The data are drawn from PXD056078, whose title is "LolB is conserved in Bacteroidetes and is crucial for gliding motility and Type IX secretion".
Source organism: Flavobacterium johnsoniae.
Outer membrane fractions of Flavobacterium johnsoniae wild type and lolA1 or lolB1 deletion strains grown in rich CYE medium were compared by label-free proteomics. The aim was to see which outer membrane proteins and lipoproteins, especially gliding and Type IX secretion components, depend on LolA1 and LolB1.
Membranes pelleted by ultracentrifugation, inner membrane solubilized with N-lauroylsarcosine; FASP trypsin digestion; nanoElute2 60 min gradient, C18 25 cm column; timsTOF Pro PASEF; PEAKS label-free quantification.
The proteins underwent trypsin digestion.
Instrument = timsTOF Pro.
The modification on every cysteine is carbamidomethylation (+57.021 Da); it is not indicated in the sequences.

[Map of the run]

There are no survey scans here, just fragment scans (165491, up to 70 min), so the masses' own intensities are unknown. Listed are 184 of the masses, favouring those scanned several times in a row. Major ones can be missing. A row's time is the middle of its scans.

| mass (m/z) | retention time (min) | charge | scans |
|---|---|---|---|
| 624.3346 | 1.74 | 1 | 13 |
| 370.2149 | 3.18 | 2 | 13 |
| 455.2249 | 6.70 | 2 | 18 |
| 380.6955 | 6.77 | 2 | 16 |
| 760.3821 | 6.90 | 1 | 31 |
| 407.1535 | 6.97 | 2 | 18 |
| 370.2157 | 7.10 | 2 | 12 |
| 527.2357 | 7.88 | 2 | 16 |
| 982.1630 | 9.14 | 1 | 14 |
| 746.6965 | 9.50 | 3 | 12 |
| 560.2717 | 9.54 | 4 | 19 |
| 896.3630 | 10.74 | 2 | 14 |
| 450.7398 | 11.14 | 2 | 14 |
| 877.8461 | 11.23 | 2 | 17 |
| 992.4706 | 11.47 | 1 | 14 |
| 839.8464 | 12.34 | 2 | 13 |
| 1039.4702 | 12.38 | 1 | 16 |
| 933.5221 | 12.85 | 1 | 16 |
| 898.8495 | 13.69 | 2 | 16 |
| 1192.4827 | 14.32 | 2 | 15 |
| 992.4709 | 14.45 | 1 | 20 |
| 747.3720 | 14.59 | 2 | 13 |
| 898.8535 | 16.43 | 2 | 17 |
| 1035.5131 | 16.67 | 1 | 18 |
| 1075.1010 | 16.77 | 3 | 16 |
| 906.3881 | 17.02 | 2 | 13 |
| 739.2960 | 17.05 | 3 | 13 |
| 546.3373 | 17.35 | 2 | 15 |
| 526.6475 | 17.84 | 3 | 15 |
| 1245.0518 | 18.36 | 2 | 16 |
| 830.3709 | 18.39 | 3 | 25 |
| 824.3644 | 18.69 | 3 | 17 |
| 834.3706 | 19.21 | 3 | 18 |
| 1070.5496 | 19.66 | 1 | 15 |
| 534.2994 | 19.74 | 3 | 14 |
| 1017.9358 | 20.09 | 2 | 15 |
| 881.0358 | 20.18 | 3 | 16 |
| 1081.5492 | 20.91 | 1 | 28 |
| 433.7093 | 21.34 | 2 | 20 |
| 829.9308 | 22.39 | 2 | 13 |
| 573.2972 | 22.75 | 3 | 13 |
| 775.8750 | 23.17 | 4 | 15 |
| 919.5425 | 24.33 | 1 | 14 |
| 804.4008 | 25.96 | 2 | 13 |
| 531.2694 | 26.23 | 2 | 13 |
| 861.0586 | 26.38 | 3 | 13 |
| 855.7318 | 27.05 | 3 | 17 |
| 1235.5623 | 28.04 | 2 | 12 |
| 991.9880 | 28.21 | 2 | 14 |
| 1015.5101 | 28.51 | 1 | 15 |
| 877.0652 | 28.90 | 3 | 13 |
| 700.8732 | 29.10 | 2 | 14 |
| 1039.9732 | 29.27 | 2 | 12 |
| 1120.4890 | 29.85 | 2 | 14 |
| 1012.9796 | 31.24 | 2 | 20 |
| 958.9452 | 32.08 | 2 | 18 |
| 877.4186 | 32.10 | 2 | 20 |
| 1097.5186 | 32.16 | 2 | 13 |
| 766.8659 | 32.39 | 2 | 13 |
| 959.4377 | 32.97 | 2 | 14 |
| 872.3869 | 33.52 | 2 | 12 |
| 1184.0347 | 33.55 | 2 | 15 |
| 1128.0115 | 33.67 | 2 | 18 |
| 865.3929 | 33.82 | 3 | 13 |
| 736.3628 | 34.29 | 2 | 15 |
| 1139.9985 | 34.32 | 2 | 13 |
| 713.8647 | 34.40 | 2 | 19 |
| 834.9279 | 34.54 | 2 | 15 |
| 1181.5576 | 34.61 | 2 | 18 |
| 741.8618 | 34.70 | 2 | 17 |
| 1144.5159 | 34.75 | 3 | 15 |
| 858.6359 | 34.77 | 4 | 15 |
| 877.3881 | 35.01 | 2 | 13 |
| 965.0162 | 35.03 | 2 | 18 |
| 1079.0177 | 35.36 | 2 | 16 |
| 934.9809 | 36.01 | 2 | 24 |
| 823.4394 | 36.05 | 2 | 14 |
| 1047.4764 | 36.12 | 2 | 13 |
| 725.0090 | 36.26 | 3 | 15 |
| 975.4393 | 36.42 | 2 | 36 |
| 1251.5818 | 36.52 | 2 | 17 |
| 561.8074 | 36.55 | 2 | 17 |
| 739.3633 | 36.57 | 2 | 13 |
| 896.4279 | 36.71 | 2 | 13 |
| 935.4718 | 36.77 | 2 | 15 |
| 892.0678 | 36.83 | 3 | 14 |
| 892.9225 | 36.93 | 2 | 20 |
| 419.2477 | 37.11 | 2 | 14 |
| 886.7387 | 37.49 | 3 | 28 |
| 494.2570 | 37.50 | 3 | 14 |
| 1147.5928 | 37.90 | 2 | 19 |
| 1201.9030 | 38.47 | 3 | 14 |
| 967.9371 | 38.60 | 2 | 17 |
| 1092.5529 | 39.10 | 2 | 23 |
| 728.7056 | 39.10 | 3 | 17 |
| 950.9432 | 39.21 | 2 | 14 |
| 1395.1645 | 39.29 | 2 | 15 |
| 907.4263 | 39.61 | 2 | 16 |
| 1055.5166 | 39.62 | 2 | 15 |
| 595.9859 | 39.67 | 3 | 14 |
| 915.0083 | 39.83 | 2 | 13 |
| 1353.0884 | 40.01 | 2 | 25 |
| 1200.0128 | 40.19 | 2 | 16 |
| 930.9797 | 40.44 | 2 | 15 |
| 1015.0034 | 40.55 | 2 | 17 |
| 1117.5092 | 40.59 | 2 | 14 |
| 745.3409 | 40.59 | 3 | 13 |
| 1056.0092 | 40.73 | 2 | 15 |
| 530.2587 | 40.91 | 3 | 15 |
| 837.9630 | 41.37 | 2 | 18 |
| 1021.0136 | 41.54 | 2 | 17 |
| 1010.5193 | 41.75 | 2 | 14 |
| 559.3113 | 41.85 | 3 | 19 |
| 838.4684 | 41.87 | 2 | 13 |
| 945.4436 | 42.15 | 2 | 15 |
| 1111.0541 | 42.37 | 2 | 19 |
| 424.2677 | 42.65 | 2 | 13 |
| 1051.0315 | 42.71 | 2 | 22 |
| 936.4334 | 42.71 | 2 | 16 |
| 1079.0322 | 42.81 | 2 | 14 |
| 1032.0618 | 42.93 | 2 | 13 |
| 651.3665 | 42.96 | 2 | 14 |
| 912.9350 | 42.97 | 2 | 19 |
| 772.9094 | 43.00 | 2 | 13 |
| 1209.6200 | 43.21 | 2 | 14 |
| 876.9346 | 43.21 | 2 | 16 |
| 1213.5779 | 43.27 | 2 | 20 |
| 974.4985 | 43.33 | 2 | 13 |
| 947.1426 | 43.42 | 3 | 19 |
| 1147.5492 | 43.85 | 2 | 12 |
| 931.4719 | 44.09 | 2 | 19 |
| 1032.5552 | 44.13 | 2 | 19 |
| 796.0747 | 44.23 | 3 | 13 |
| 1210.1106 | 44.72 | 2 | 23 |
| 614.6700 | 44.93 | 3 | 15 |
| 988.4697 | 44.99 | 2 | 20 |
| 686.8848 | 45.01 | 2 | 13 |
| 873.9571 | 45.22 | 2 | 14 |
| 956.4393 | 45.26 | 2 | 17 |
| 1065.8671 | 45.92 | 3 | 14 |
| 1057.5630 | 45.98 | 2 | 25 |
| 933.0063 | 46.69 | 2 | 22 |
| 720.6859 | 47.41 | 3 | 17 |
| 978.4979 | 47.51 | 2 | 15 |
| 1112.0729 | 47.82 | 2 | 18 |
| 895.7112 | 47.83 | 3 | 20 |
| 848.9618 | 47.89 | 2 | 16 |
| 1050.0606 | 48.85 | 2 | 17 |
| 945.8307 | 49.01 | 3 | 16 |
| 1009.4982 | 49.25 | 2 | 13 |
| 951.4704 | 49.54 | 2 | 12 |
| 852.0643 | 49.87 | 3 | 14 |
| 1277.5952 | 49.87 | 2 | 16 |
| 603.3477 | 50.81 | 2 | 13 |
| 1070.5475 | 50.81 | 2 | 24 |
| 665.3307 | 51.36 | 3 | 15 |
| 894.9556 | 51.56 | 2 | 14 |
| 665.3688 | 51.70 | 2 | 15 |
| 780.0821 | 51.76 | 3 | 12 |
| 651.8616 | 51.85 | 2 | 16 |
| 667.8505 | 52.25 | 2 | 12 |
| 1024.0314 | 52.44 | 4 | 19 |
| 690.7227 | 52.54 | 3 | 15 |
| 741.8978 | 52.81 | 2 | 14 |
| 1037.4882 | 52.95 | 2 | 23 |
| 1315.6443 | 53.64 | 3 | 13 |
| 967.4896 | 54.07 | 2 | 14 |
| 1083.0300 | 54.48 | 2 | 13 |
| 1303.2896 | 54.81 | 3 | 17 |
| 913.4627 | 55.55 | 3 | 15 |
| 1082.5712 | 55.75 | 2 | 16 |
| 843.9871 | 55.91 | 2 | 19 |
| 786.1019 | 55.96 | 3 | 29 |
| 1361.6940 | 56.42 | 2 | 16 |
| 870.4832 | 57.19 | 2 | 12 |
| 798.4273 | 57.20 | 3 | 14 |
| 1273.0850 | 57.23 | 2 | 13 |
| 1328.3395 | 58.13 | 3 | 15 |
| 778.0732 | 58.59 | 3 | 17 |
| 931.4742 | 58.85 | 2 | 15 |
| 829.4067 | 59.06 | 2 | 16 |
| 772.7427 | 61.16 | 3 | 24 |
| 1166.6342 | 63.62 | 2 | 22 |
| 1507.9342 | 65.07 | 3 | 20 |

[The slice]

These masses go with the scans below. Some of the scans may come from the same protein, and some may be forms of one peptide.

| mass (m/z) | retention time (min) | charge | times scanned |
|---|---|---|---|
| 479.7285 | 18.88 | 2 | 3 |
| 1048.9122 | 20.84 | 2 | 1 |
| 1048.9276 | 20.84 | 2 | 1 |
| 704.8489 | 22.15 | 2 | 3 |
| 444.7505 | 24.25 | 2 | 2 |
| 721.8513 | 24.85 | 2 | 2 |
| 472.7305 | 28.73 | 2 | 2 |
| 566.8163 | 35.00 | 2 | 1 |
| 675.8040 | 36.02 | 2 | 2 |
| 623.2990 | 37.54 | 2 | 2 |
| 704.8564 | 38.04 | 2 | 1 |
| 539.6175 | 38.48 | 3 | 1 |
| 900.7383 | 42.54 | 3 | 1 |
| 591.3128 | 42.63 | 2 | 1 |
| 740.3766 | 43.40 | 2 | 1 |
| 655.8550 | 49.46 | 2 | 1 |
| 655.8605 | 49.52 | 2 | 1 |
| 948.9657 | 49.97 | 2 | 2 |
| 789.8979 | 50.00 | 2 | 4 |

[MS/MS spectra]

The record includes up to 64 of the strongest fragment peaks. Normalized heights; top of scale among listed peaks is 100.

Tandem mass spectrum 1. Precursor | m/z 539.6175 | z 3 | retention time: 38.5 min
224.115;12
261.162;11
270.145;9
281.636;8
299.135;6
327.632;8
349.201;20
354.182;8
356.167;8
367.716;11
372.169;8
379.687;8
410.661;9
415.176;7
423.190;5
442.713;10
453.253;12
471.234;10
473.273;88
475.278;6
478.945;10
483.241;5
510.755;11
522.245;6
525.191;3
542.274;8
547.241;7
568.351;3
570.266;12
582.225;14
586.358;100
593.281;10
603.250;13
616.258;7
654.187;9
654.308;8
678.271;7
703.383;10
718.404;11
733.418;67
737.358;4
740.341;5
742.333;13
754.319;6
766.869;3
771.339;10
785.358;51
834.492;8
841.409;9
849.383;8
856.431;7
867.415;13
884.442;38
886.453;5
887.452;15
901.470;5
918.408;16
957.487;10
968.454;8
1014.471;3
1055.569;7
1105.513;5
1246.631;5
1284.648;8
Top hit: LGDHFTNVFLTGPAK - 90%
Annotation: 473.273 (y5+), 586.358 (y6+), 733.418 (y7+), 570.266 (b5+), 785.358 (b7+), 884.442 (b8+), 442.713 (b8++), 568.351 (y6-H2O+), 867.415 (b8-NH3+), 1014.471 (b9-NH3+), 1284.648 (b12-H2O+), 542.274 (a5+), 856.431 (a8+), 261.162 (int. FL)

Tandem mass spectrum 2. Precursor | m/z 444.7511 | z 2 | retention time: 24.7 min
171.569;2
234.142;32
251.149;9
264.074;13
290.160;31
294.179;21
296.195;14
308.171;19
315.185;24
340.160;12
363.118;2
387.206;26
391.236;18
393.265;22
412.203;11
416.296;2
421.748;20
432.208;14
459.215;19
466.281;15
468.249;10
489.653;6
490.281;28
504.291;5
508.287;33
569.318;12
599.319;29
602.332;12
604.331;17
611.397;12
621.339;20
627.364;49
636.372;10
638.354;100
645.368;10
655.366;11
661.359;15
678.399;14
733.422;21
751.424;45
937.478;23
Top hit: HLGISFSK - 99%
Annotation: 234.142 (y2+), 468.249 (y4+), 638.354 (y6+), 751.424 (y7+), 251.149 (b2+), 308.171 (b3+), 508.287 (b5+), 655.366 (b6+), 733.422 (y7-H2O+), 290.160 (b3-H2O+), 490.281 (b5-H2O+), 627.364 (a6+)

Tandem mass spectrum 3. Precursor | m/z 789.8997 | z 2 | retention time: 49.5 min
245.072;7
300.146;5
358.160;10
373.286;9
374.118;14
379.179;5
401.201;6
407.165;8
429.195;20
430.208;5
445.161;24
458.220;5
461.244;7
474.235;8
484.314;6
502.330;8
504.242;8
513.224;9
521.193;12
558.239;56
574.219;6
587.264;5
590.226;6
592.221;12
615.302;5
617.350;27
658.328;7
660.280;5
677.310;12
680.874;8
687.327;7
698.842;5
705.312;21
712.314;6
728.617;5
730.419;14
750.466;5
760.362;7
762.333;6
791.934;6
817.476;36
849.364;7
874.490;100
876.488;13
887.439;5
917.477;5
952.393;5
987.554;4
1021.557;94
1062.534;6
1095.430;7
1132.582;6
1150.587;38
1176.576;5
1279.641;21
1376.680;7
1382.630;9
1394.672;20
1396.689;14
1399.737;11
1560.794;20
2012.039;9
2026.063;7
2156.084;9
Top hit: unidentified

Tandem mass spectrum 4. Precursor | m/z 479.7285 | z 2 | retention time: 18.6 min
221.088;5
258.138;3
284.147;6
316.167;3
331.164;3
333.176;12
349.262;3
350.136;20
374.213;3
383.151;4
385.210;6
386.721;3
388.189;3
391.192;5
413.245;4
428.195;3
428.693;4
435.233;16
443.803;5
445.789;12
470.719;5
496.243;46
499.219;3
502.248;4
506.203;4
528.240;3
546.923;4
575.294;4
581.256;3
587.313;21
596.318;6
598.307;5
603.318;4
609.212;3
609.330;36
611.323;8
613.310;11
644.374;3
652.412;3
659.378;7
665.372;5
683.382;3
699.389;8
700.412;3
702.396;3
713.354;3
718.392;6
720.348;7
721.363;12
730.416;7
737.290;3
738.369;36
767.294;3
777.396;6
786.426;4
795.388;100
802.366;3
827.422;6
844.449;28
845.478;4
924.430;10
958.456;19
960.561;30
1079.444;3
Top hit: YGELYGEK - 99%
Annotation: 333.176 (y3+), 496.243 (y4+), 609.330 (y5+), 738.369 (y6+), 795.388 (y7+), 221.088 (b2+), 350.136 (b3+), 720.348 (y6-H2O+), 470.719 (prec-H2O++), 958.456 (prec+)

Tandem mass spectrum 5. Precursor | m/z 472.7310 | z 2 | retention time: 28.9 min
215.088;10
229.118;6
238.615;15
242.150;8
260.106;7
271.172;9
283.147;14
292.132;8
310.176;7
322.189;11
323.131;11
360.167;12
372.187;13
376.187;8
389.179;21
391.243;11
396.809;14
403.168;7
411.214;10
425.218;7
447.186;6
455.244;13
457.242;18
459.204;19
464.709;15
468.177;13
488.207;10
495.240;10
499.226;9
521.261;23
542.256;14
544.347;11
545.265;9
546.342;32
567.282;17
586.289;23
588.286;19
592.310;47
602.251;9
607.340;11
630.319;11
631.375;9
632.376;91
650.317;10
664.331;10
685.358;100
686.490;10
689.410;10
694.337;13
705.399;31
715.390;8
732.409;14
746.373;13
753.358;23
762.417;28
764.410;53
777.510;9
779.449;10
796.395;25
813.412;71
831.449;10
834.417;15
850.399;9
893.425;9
Top hit: MQVEFYK - 99%
Annotation: 310.176 (y2+), 457.242 (y3+), 586.289 (y4+), 685.358 (y5+), 813.412 (y6+), 260.106 (b2+), 796.395 (y6-NH3+), 376.187 (int. VEF)

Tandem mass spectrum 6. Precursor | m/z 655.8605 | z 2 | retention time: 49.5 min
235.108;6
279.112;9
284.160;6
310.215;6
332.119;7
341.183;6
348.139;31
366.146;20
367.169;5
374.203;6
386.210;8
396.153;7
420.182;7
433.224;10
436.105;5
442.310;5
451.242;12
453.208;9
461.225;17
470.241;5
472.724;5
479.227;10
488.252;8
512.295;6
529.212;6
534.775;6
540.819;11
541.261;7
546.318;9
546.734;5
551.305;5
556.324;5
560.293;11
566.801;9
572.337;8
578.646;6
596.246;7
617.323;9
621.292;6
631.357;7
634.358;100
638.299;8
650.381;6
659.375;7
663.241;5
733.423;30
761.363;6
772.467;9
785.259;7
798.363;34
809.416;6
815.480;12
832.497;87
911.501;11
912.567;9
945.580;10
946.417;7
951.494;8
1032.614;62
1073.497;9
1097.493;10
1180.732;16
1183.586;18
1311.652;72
Top hit: MFSIVVPLYNK - 99%
Annotation: 634.358 (y5+), 733.423 (y6+), 832.497 (y7+), 945.580 (y8+), 1032.614 (y9+), 279.112 (b2+), 366.146 (b3+), 479.227 (b4+), 617.323 (y5-NH3+), 815.480 (y7-NH3+), 348.139 (b3-H2O+), 461.225 (b4-H2O+), 560.293 (b5-H2O+), 235.108 (int. FS), 310.215 (int. VPL), 488.252 (int. PLYN)

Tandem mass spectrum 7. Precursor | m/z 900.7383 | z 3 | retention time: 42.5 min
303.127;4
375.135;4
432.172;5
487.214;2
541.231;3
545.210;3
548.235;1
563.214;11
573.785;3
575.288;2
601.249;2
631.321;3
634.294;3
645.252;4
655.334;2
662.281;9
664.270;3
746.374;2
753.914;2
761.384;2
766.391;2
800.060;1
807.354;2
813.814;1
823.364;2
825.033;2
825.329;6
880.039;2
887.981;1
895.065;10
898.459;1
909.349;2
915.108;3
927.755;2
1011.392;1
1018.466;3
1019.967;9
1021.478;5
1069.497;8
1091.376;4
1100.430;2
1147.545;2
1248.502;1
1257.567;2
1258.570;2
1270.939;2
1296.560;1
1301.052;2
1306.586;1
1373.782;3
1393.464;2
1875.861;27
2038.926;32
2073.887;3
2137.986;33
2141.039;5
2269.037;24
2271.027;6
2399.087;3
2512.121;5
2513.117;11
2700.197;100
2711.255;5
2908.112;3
Top hit: no confident match

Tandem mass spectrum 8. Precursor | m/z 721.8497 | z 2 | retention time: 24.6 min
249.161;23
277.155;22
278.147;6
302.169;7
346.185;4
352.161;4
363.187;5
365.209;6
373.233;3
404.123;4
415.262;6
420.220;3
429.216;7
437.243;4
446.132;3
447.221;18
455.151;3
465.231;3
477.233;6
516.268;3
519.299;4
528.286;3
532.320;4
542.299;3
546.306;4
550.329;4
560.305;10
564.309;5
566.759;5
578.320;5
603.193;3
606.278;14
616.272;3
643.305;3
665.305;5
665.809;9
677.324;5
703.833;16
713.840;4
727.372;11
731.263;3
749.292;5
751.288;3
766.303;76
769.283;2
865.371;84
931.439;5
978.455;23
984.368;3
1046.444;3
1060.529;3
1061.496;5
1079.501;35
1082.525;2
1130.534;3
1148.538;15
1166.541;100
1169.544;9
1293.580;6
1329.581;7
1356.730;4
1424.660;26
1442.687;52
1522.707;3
Top hit: IYSTLVCENSEK - 99%
Annotation: 363.187 (y3+), 477.233 (y4+), 606.278 (y5+), 766.303 (y6+), 865.371 (y7+), 978.455 (y8+), 1079.501 (y9+), 1166.541 (y10+), 1329.581 (y11+), 665.305 (y11++), 277.155 (b2+), 465.231 (b4+), 578.320 (b5+), 749.292 (y6-NH3+), 1061.496 (y9-H2O+), 1148.538 (y10-H2O+), 447.221 (b4-H2O+), 560.305 (b5-H2O+), 249.161 (a2+), 1442.687 (prec+), 302.169 (int. STL), 404.123 (int. CEN)

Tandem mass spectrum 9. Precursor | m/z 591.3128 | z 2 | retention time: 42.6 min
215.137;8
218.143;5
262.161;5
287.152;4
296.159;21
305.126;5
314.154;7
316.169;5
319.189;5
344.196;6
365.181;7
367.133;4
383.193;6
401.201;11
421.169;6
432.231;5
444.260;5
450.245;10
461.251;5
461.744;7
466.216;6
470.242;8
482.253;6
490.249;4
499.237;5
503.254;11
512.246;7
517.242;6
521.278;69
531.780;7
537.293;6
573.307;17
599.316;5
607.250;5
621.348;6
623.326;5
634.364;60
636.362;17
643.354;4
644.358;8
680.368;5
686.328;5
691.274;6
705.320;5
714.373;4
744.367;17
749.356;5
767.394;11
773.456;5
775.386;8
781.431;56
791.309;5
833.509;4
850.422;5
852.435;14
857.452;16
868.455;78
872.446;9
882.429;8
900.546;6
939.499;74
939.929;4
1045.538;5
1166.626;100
Top hit: EIASFLAMTAK - 99%
Annotation: 450.245 (y4+), 521.278 (y5+), 634.364 (y6+), 781.431 (y7+), 868.455 (y8+), 939.499 (y9+), 401.201 (b4+), 432.231 (y4-H2O+), 461.251 (y9-H2O++), 461.744 (y9-NH3++), 296.159 (b3-H2O+), 383.193 (b4-H2O+), 643.354 (b6-H2O+), 714.373 (b7-H2O+), 215.137 (a2+), 316.169 (int. LAM)

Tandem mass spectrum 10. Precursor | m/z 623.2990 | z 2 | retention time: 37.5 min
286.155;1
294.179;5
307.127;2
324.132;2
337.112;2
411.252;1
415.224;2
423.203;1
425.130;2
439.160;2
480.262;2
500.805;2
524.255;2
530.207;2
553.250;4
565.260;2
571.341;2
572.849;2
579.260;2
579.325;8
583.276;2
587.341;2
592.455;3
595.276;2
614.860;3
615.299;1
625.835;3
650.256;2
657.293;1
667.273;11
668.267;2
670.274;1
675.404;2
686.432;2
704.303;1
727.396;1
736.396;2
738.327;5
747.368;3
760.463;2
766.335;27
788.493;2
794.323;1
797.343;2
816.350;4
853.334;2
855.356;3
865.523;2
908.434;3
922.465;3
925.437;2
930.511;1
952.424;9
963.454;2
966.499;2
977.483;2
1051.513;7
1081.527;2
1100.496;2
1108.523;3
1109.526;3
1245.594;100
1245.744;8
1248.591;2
Top hit: HGEDLDVWFK - 99%
Annotation: 294.179 (y2+), 480.262 (y3+), 579.325 (y4+), 922.465 (y7+), 1051.513 (y8+), 1108.523 (y9+), 324.132 (b3+), 439.160 (b4+), 667.273 (b6+), 766.335 (b7+), 952.424 (b8+), 1245.594 (prec+), 1109.526 (y9+ 13C)

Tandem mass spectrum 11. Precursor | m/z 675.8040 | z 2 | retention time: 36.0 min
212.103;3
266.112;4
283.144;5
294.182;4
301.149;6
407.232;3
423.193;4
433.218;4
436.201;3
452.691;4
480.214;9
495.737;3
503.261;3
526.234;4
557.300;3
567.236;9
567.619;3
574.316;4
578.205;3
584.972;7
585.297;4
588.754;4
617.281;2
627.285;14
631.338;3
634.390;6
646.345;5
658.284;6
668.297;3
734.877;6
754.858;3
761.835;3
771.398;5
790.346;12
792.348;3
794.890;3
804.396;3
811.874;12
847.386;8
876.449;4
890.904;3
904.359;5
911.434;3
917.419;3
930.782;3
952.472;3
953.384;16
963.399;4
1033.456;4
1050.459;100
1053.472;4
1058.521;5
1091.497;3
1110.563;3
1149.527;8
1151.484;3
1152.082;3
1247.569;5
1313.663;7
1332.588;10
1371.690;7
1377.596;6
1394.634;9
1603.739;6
Top hit: NSVPYYFSMDK - 99%
Annotation: 480.214 (y4+), 627.285 (y5+), 790.346 (y6+), 1050.459 (y8+), 1149.527 (y9+), 301.149 (b3+), 283.144 (b3-H2O+), 658.284 (int. PYYFS)

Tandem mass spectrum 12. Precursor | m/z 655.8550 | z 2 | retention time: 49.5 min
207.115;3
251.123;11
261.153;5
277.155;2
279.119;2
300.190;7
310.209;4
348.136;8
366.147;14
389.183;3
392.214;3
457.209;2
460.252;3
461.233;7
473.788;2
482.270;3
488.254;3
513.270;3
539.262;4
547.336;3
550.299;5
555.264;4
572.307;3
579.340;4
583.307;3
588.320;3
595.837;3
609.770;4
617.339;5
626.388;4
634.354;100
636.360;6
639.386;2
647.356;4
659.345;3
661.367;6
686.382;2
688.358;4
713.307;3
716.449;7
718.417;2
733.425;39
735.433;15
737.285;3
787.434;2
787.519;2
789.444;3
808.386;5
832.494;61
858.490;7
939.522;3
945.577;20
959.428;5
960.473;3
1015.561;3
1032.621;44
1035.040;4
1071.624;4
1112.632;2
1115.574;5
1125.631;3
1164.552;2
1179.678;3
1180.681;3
Same precursor as scan 6 and at about the same time. Shared peaks include scan 6's b2+, b3+, y5+, y6+, y7+, y8+ and y9+.
Top hit: MFSIVVPLYNK - 90%
Annotation: 261.153 (y2+), 634.354 (y5+), 733.425 (y6+), 832.494 (y7+), 945.577 (y8+), 1032.621 (y9+), 1179.678 (y10+), 279.119 (b2+), 366.147 (b3+), 617.339 (y5-NH3+), 348.136 (b3-H2O+), 251.123 (a2+), 647.356 (prec-NH3++), 277.155 (int. LY), 300.190 (int. SIV), 488.254 (int. PLYN), 1180.681 (y10+ 13C)

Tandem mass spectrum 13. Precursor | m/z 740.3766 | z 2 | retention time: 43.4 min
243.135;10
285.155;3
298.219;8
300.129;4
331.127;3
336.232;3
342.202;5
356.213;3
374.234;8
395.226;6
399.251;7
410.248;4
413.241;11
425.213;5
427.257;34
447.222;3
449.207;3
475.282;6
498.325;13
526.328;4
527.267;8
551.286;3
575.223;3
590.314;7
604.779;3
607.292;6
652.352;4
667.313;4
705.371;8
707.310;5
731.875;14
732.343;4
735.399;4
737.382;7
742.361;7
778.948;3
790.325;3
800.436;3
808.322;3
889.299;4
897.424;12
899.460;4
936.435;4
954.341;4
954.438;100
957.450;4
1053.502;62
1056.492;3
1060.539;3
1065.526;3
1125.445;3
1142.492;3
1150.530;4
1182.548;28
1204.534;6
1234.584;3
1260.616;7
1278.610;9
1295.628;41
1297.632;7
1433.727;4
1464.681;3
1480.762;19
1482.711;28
Top hit: ALLEVGCFDTNLK - 99%
Annotation: 374.234 (y3+), 475.282 (y4+), 590.314 (y5+), 737.382 (y6+), 897.424 (y7+), 449.207 (y7++), 954.438 (y8+), 1053.502 (y9+), 1182.548 (y10+), 1295.628 (y11+), 427.257 (b4+), 526.328 (b5+), 936.435 (y8-H2O+), 1278.610 (y11-NH3+), 498.325 (a5+), 731.875 (prec-NH3++), 243.135 (int. LE), 331.127 (int. DTN), 342.202 (int. LEV)

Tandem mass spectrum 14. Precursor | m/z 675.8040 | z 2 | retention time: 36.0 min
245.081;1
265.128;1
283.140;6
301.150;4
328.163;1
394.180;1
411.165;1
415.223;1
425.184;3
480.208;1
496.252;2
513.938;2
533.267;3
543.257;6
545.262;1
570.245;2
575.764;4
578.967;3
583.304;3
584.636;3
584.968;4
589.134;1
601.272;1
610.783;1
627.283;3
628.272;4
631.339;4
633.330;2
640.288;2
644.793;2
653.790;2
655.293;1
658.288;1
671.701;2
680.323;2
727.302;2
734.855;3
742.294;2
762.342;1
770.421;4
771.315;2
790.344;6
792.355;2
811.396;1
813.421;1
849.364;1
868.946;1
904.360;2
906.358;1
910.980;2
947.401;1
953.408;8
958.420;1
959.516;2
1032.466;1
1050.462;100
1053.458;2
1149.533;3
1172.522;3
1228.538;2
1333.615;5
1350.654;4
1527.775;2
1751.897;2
The same precursor as scan 11 and at about the same time. The peaks in common include scan 11's b3+, y4+, y5+, y6+, y8+ and y9+.
Top hit: NSVPYYFSMDK - 99%
Annotation: 480.208 (y4+), 627.283 (y5+), 790.344 (y6+), 953.408 (y7+), 1050.462 (y8+), 1149.533 (y9+), 301.150 (b3+), 958.420 (b8+), 1032.466 (y8-H2O+), 283.140 (b3-H2O+), 543.257 (b5-H2O+), 658.288 (int. PYYFS)

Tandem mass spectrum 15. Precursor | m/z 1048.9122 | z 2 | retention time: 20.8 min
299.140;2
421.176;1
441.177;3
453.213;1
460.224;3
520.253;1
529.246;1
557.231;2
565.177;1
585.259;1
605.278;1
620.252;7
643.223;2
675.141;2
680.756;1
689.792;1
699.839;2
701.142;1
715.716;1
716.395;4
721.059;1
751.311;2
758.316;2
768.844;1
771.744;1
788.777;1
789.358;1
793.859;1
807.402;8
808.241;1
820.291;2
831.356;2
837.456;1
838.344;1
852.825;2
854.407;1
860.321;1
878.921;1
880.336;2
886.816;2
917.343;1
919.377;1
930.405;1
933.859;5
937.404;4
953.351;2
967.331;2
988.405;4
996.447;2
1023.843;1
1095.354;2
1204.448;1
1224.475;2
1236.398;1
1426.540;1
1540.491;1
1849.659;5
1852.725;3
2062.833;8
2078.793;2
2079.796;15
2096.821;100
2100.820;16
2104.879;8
Top hit: MVYYNSDGNQSSMCGNGGR - 90%
Annotation: 460.224 (y5+), 620.252 (y6+), 751.311 (y7+), 838.344 (y8+), 1224.475 (y12+), 1426.540 (y14+), 933.859 (y17++), 758.316 (b6+), 1849.659 (y17-NH3+), 2096.821 (prec+)

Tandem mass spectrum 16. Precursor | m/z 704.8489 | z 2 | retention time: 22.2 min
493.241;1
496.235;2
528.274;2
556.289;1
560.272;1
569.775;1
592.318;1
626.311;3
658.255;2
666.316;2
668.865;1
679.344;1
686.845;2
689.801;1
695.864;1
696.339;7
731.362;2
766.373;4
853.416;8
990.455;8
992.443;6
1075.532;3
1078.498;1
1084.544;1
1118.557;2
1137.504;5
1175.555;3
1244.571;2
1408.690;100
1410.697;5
Top hit: GTIFHSSSVCVSK - 99%
Annotation: 493.241 (y4+), 592.318 (y5+), 679.344 (y6+), 766.373 (y7+), 853.416 (y8+), 990.455 (y9+), 556.289 (b5+), 1175.555 (b11+), 560.272 (y10-H2O++), 1244.571 (b12-H2O+), 696.339 (prec-NH3++), 1408.690 (prec+)

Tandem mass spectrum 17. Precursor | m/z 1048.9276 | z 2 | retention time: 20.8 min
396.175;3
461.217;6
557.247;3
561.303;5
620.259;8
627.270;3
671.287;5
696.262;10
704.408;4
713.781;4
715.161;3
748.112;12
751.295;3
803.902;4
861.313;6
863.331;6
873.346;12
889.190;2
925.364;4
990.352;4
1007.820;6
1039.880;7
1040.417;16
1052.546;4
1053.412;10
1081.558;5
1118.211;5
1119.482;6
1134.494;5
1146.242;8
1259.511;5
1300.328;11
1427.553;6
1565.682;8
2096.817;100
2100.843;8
Top hit: MVYYNSDGNQSSMCGNGGR - 90%
Annotation: 620.259 (y6+), 751.295 (y7+), 925.364 (y9+), 1053.412 (y10+), 713.781 (y14++), 557.247 (b4+), 671.287 (b5+), 873.346 (b7+), 1259.511 (b11+), 1040.417 (prec-NH3++), 2096.817 (prec+)

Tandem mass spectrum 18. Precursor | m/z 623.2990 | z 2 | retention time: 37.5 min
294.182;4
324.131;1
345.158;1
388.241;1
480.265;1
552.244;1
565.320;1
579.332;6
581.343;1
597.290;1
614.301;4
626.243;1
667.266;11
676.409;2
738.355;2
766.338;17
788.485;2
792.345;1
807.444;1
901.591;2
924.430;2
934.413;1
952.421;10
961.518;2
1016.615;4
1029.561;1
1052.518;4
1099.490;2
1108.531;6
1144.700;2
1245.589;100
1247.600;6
Same precursor as scan 10 and at about the same time. Recurring here: scan 10's b3+, b6+, b7+, b8+, y2+, y3+, y4+ and y9+.
Top hit: HGEDLDVWFK - 99%
Annotation: 294.182 (y2+), 480.265 (y3+), 579.332 (y4+), 807.444 (y6+), 1108.531 (y9+), 324.131 (b3+), 552.244 (b5+), 667.266 (b6+), 766.338 (b7+), 952.421 (b8+), 1099.490 (b9+), 934.413 (b8-H2O+), 924.430 (a8+), 614.301 (prec-H2O++), 1245.589 (prec+)

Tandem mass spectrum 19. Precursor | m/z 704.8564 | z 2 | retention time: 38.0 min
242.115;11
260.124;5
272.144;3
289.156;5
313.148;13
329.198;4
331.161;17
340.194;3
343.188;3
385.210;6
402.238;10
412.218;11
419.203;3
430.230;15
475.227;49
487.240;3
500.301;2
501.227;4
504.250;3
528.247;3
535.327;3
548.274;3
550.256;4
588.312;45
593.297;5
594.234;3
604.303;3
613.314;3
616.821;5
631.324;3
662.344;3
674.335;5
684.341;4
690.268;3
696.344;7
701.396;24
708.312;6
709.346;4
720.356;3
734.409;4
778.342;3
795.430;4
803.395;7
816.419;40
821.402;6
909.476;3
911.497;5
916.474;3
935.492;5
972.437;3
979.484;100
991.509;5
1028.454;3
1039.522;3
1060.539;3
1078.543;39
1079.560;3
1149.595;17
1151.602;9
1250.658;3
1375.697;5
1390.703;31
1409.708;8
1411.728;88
Top hit: TGTAVYDLLGENR - 99%
Annotation: 475.227 (y4+), 588.312 (y5+), 701.396 (y6+), 816.419 (y7+), 979.484 (y8+), 1078.543 (y9+), 1149.595 (y10+), 260.124 (b3+), 331.161 (b4+), 430.230 (b5+), 593.297 (b6+), 708.312 (b7+), 821.402 (b8+), 991.509 (b10+), 1060.539 (y9-H2O+), 616.821 (y11-H2O++), 242.115 (b3-H2O+), 313.148 (b4-H2O+), 412.218 (b5-H2O+), 803.395 (b8-H2O+), 916.474 (b9-H2O+), 696.344 (prec-NH3++)

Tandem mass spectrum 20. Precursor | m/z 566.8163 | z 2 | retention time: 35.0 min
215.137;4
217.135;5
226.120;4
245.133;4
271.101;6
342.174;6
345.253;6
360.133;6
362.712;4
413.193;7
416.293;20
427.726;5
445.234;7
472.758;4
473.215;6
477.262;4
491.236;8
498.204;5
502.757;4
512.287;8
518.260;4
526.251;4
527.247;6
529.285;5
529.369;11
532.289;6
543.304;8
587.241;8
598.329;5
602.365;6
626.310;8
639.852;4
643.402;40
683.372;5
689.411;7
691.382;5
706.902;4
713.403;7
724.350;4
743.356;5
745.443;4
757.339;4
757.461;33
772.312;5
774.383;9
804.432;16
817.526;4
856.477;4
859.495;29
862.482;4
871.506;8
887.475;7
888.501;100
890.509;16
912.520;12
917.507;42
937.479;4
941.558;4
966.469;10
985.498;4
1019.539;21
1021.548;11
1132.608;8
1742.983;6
Top hit: LMMNNIAVVK - 99%
Annotation: 345.253 (y3+), 416.293 (y4+), 529.369 (y5+), 643.402 (y6+), 757.461 (y7+), 888.501 (y8+), 1019.539 (y9+), 245.133 (b2+), 587.241 (b5-NH3+), 217.135 (a2+), 360.133 (int. MNN)

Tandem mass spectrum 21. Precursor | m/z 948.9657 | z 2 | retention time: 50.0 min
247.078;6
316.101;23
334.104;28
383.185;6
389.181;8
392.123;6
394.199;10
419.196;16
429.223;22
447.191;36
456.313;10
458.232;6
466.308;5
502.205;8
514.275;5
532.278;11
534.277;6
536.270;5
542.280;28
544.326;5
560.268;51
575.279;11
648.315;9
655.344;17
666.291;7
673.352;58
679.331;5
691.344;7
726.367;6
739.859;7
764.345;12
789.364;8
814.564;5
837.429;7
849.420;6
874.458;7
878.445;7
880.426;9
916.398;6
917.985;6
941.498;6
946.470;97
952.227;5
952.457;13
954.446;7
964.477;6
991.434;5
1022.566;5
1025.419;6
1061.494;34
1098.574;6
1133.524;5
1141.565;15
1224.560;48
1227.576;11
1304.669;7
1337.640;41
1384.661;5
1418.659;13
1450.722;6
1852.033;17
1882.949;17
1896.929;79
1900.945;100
Top hit: MDSIILYDPGTAYFYK - 99%
Annotation: 691.344 (y5+), 849.420 (y7+), 946.470 (y8+), 1061.494 (y9+), 1224.560 (y10+), 1337.640 (y11+), 1450.722 (y12+), 247.078 (b2+), 334.104 (b3+), 447.191 (b4+), 560.268 (b5+), 673.352 (b6+), 316.101 (b3-H2O+), 655.344 (b6-H2O+), 419.196 (a4+), 532.278 (a5+)

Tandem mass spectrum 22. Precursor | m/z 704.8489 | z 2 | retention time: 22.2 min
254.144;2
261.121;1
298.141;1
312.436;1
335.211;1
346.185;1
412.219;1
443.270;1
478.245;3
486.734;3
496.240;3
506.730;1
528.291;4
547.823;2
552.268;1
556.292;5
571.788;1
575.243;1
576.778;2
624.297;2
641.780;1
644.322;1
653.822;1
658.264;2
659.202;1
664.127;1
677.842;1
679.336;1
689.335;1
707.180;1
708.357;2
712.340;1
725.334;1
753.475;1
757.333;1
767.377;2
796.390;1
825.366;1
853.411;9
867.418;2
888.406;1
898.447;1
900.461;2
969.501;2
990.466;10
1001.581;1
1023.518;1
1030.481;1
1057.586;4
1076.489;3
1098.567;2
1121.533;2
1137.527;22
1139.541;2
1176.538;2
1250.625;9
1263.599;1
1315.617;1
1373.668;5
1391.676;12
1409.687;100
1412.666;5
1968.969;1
The same precursor as scan 16 and at about the same time. Shared peaks include that scan's b5+, y6+, y8+ and y9+.
Top hit: GTIFHSSSVCVSK - 99%
Annotation: 679.336 (y6+), 853.411 (y8+), 990.466 (y9+), 1137.527 (y10+), 1250.625 (y11+), 556.292 (b5+), 1076.489 (b10+), 486.734 (y9-H2O++), 712.340 (b7-H2O+), 898.447 (b9-H2O+), 528.291 (a5+)

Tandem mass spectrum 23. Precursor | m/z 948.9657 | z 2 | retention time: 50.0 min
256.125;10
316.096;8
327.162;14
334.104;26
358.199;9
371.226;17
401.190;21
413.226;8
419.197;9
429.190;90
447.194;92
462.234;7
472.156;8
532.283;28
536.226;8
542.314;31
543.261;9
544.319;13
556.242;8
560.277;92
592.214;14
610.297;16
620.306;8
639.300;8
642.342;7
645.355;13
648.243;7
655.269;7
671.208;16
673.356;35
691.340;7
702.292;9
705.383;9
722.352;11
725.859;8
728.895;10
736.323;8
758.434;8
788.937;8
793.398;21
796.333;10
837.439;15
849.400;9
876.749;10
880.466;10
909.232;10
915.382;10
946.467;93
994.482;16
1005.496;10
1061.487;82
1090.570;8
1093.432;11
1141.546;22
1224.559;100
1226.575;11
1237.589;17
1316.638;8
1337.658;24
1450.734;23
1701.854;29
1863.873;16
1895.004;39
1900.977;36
The same precursor as scan 21 and at about the same time. Recurring here: scan 21's b6+, y5+, y7+, y8+, y9+, y10+, y11+ and y12+.
Top hit: MDSIILYDPGTAYFYK - 99%
Annotation: 620.306 (y4+), 691.340 (y5+), 849.400 (y7+), 946.467 (y8+), 1061.487 (y9+), 1224.559 (y10+), 1337.658 (y11+), 1450.734 (y12+), 725.859 (y12++), 334.104 (b3+), 447.194 (b4+), 560.277 (b5+), 673.356 (b6+), 316.096 (b3-H2O+), 419.197 (a4+)

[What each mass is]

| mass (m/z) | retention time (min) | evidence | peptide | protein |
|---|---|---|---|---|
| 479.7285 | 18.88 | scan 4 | YGELYGEK | dapF |
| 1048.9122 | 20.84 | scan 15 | MVYYNSDGNQSSMCGNGGR | dapF |
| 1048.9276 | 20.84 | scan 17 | MVYYNSDGNQSSMCGNGGR | dapF |
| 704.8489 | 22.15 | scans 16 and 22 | GTIFHSSSVCVSK | Candidate beta-glycosyltransferase Glycosyltransferase family 2 (A5FN38) |
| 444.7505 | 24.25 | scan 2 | HLGISFSK | Thiol-disulphide oxidoreductase DCC (A5FFT4) |
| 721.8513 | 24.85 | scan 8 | IYSTLVCENSEK | Candidate beta-glycosyltransferase Glycosyltransferase family 2 (A5FN38) |
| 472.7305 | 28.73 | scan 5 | MQVEFYK | dapF |
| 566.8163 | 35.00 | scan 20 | LMMNNIAVVK | Candidate beta-glycosyltransferase Glycosyltransferase family 2 (A5FN38) |
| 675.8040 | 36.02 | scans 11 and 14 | NSVPYYFSMDK | Candidate beta-glycosyltransferase Glycosyltransferase family 2 (A5FN38) |
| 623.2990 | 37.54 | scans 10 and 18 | HGEDLDVWFK | Candidate beta-glycosyltransferase Glycosyltransferase family 2 (A5FN38) |
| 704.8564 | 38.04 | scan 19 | TGTAVYDLLGENR | Candidate beta-glycosyltransferase Glycosyltransferase family 2 (A5FN38) |
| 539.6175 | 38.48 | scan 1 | LGDHFTNVFLTGPAK | dapF |
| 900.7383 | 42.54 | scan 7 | not assigned | - |
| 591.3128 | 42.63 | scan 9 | EIASFLAMTAK | Thiol-disulphide oxidoreductase DCC (A5FFT4) |
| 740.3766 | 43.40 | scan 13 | ALLEVGCFDTNLK | Candidate beta-glycosyltransferase Glycosyltransferase family 2 (A5FN38) |
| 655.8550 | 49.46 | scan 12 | MFSIVVPLYNK | Candidate beta-glycosyltransferase Glycosyltransferase family 2 (A5FN38) |
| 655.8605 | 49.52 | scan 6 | MFSIVVPLYNK | Candidate beta-glycosyltransferase Glycosyltransferase family 2 (A5FN38) |
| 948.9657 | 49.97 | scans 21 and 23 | MDSIILYDPGTAYFYK | Thiol-disulphide oxidoreductase DCC (A5FFT4) |
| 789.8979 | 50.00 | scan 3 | not assigned | - |

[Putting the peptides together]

- Scans 1, 4, 5, 15 and 17: 4 peptides of Diaminopimelate epimerase (dapF, A5FP09). These scans cover residues 1-7, 61-79, 161-168 and 237-251 of its 260 residues.
- Scans 2, 9, 21 and 23: 3 peptides of Thiol-disulphide oxidoreductase DCC (Fjoh_2915, A5FFT4). These scans cover residues 6-16 and 62-85 of its 147 residues.
- Scans 6, 8, 10, 11, 12, 13, 14, 16, 18, 19, 20 and 22: 8 peptides of Candidate beta-glycosyltransferase Glycosyltransferase family 2 (Fjoh_0343, A5FN38). These scans cover residues 1-11, 110-121, 148-160, 162-194, 196-208 and 246-256 of its 302 residues.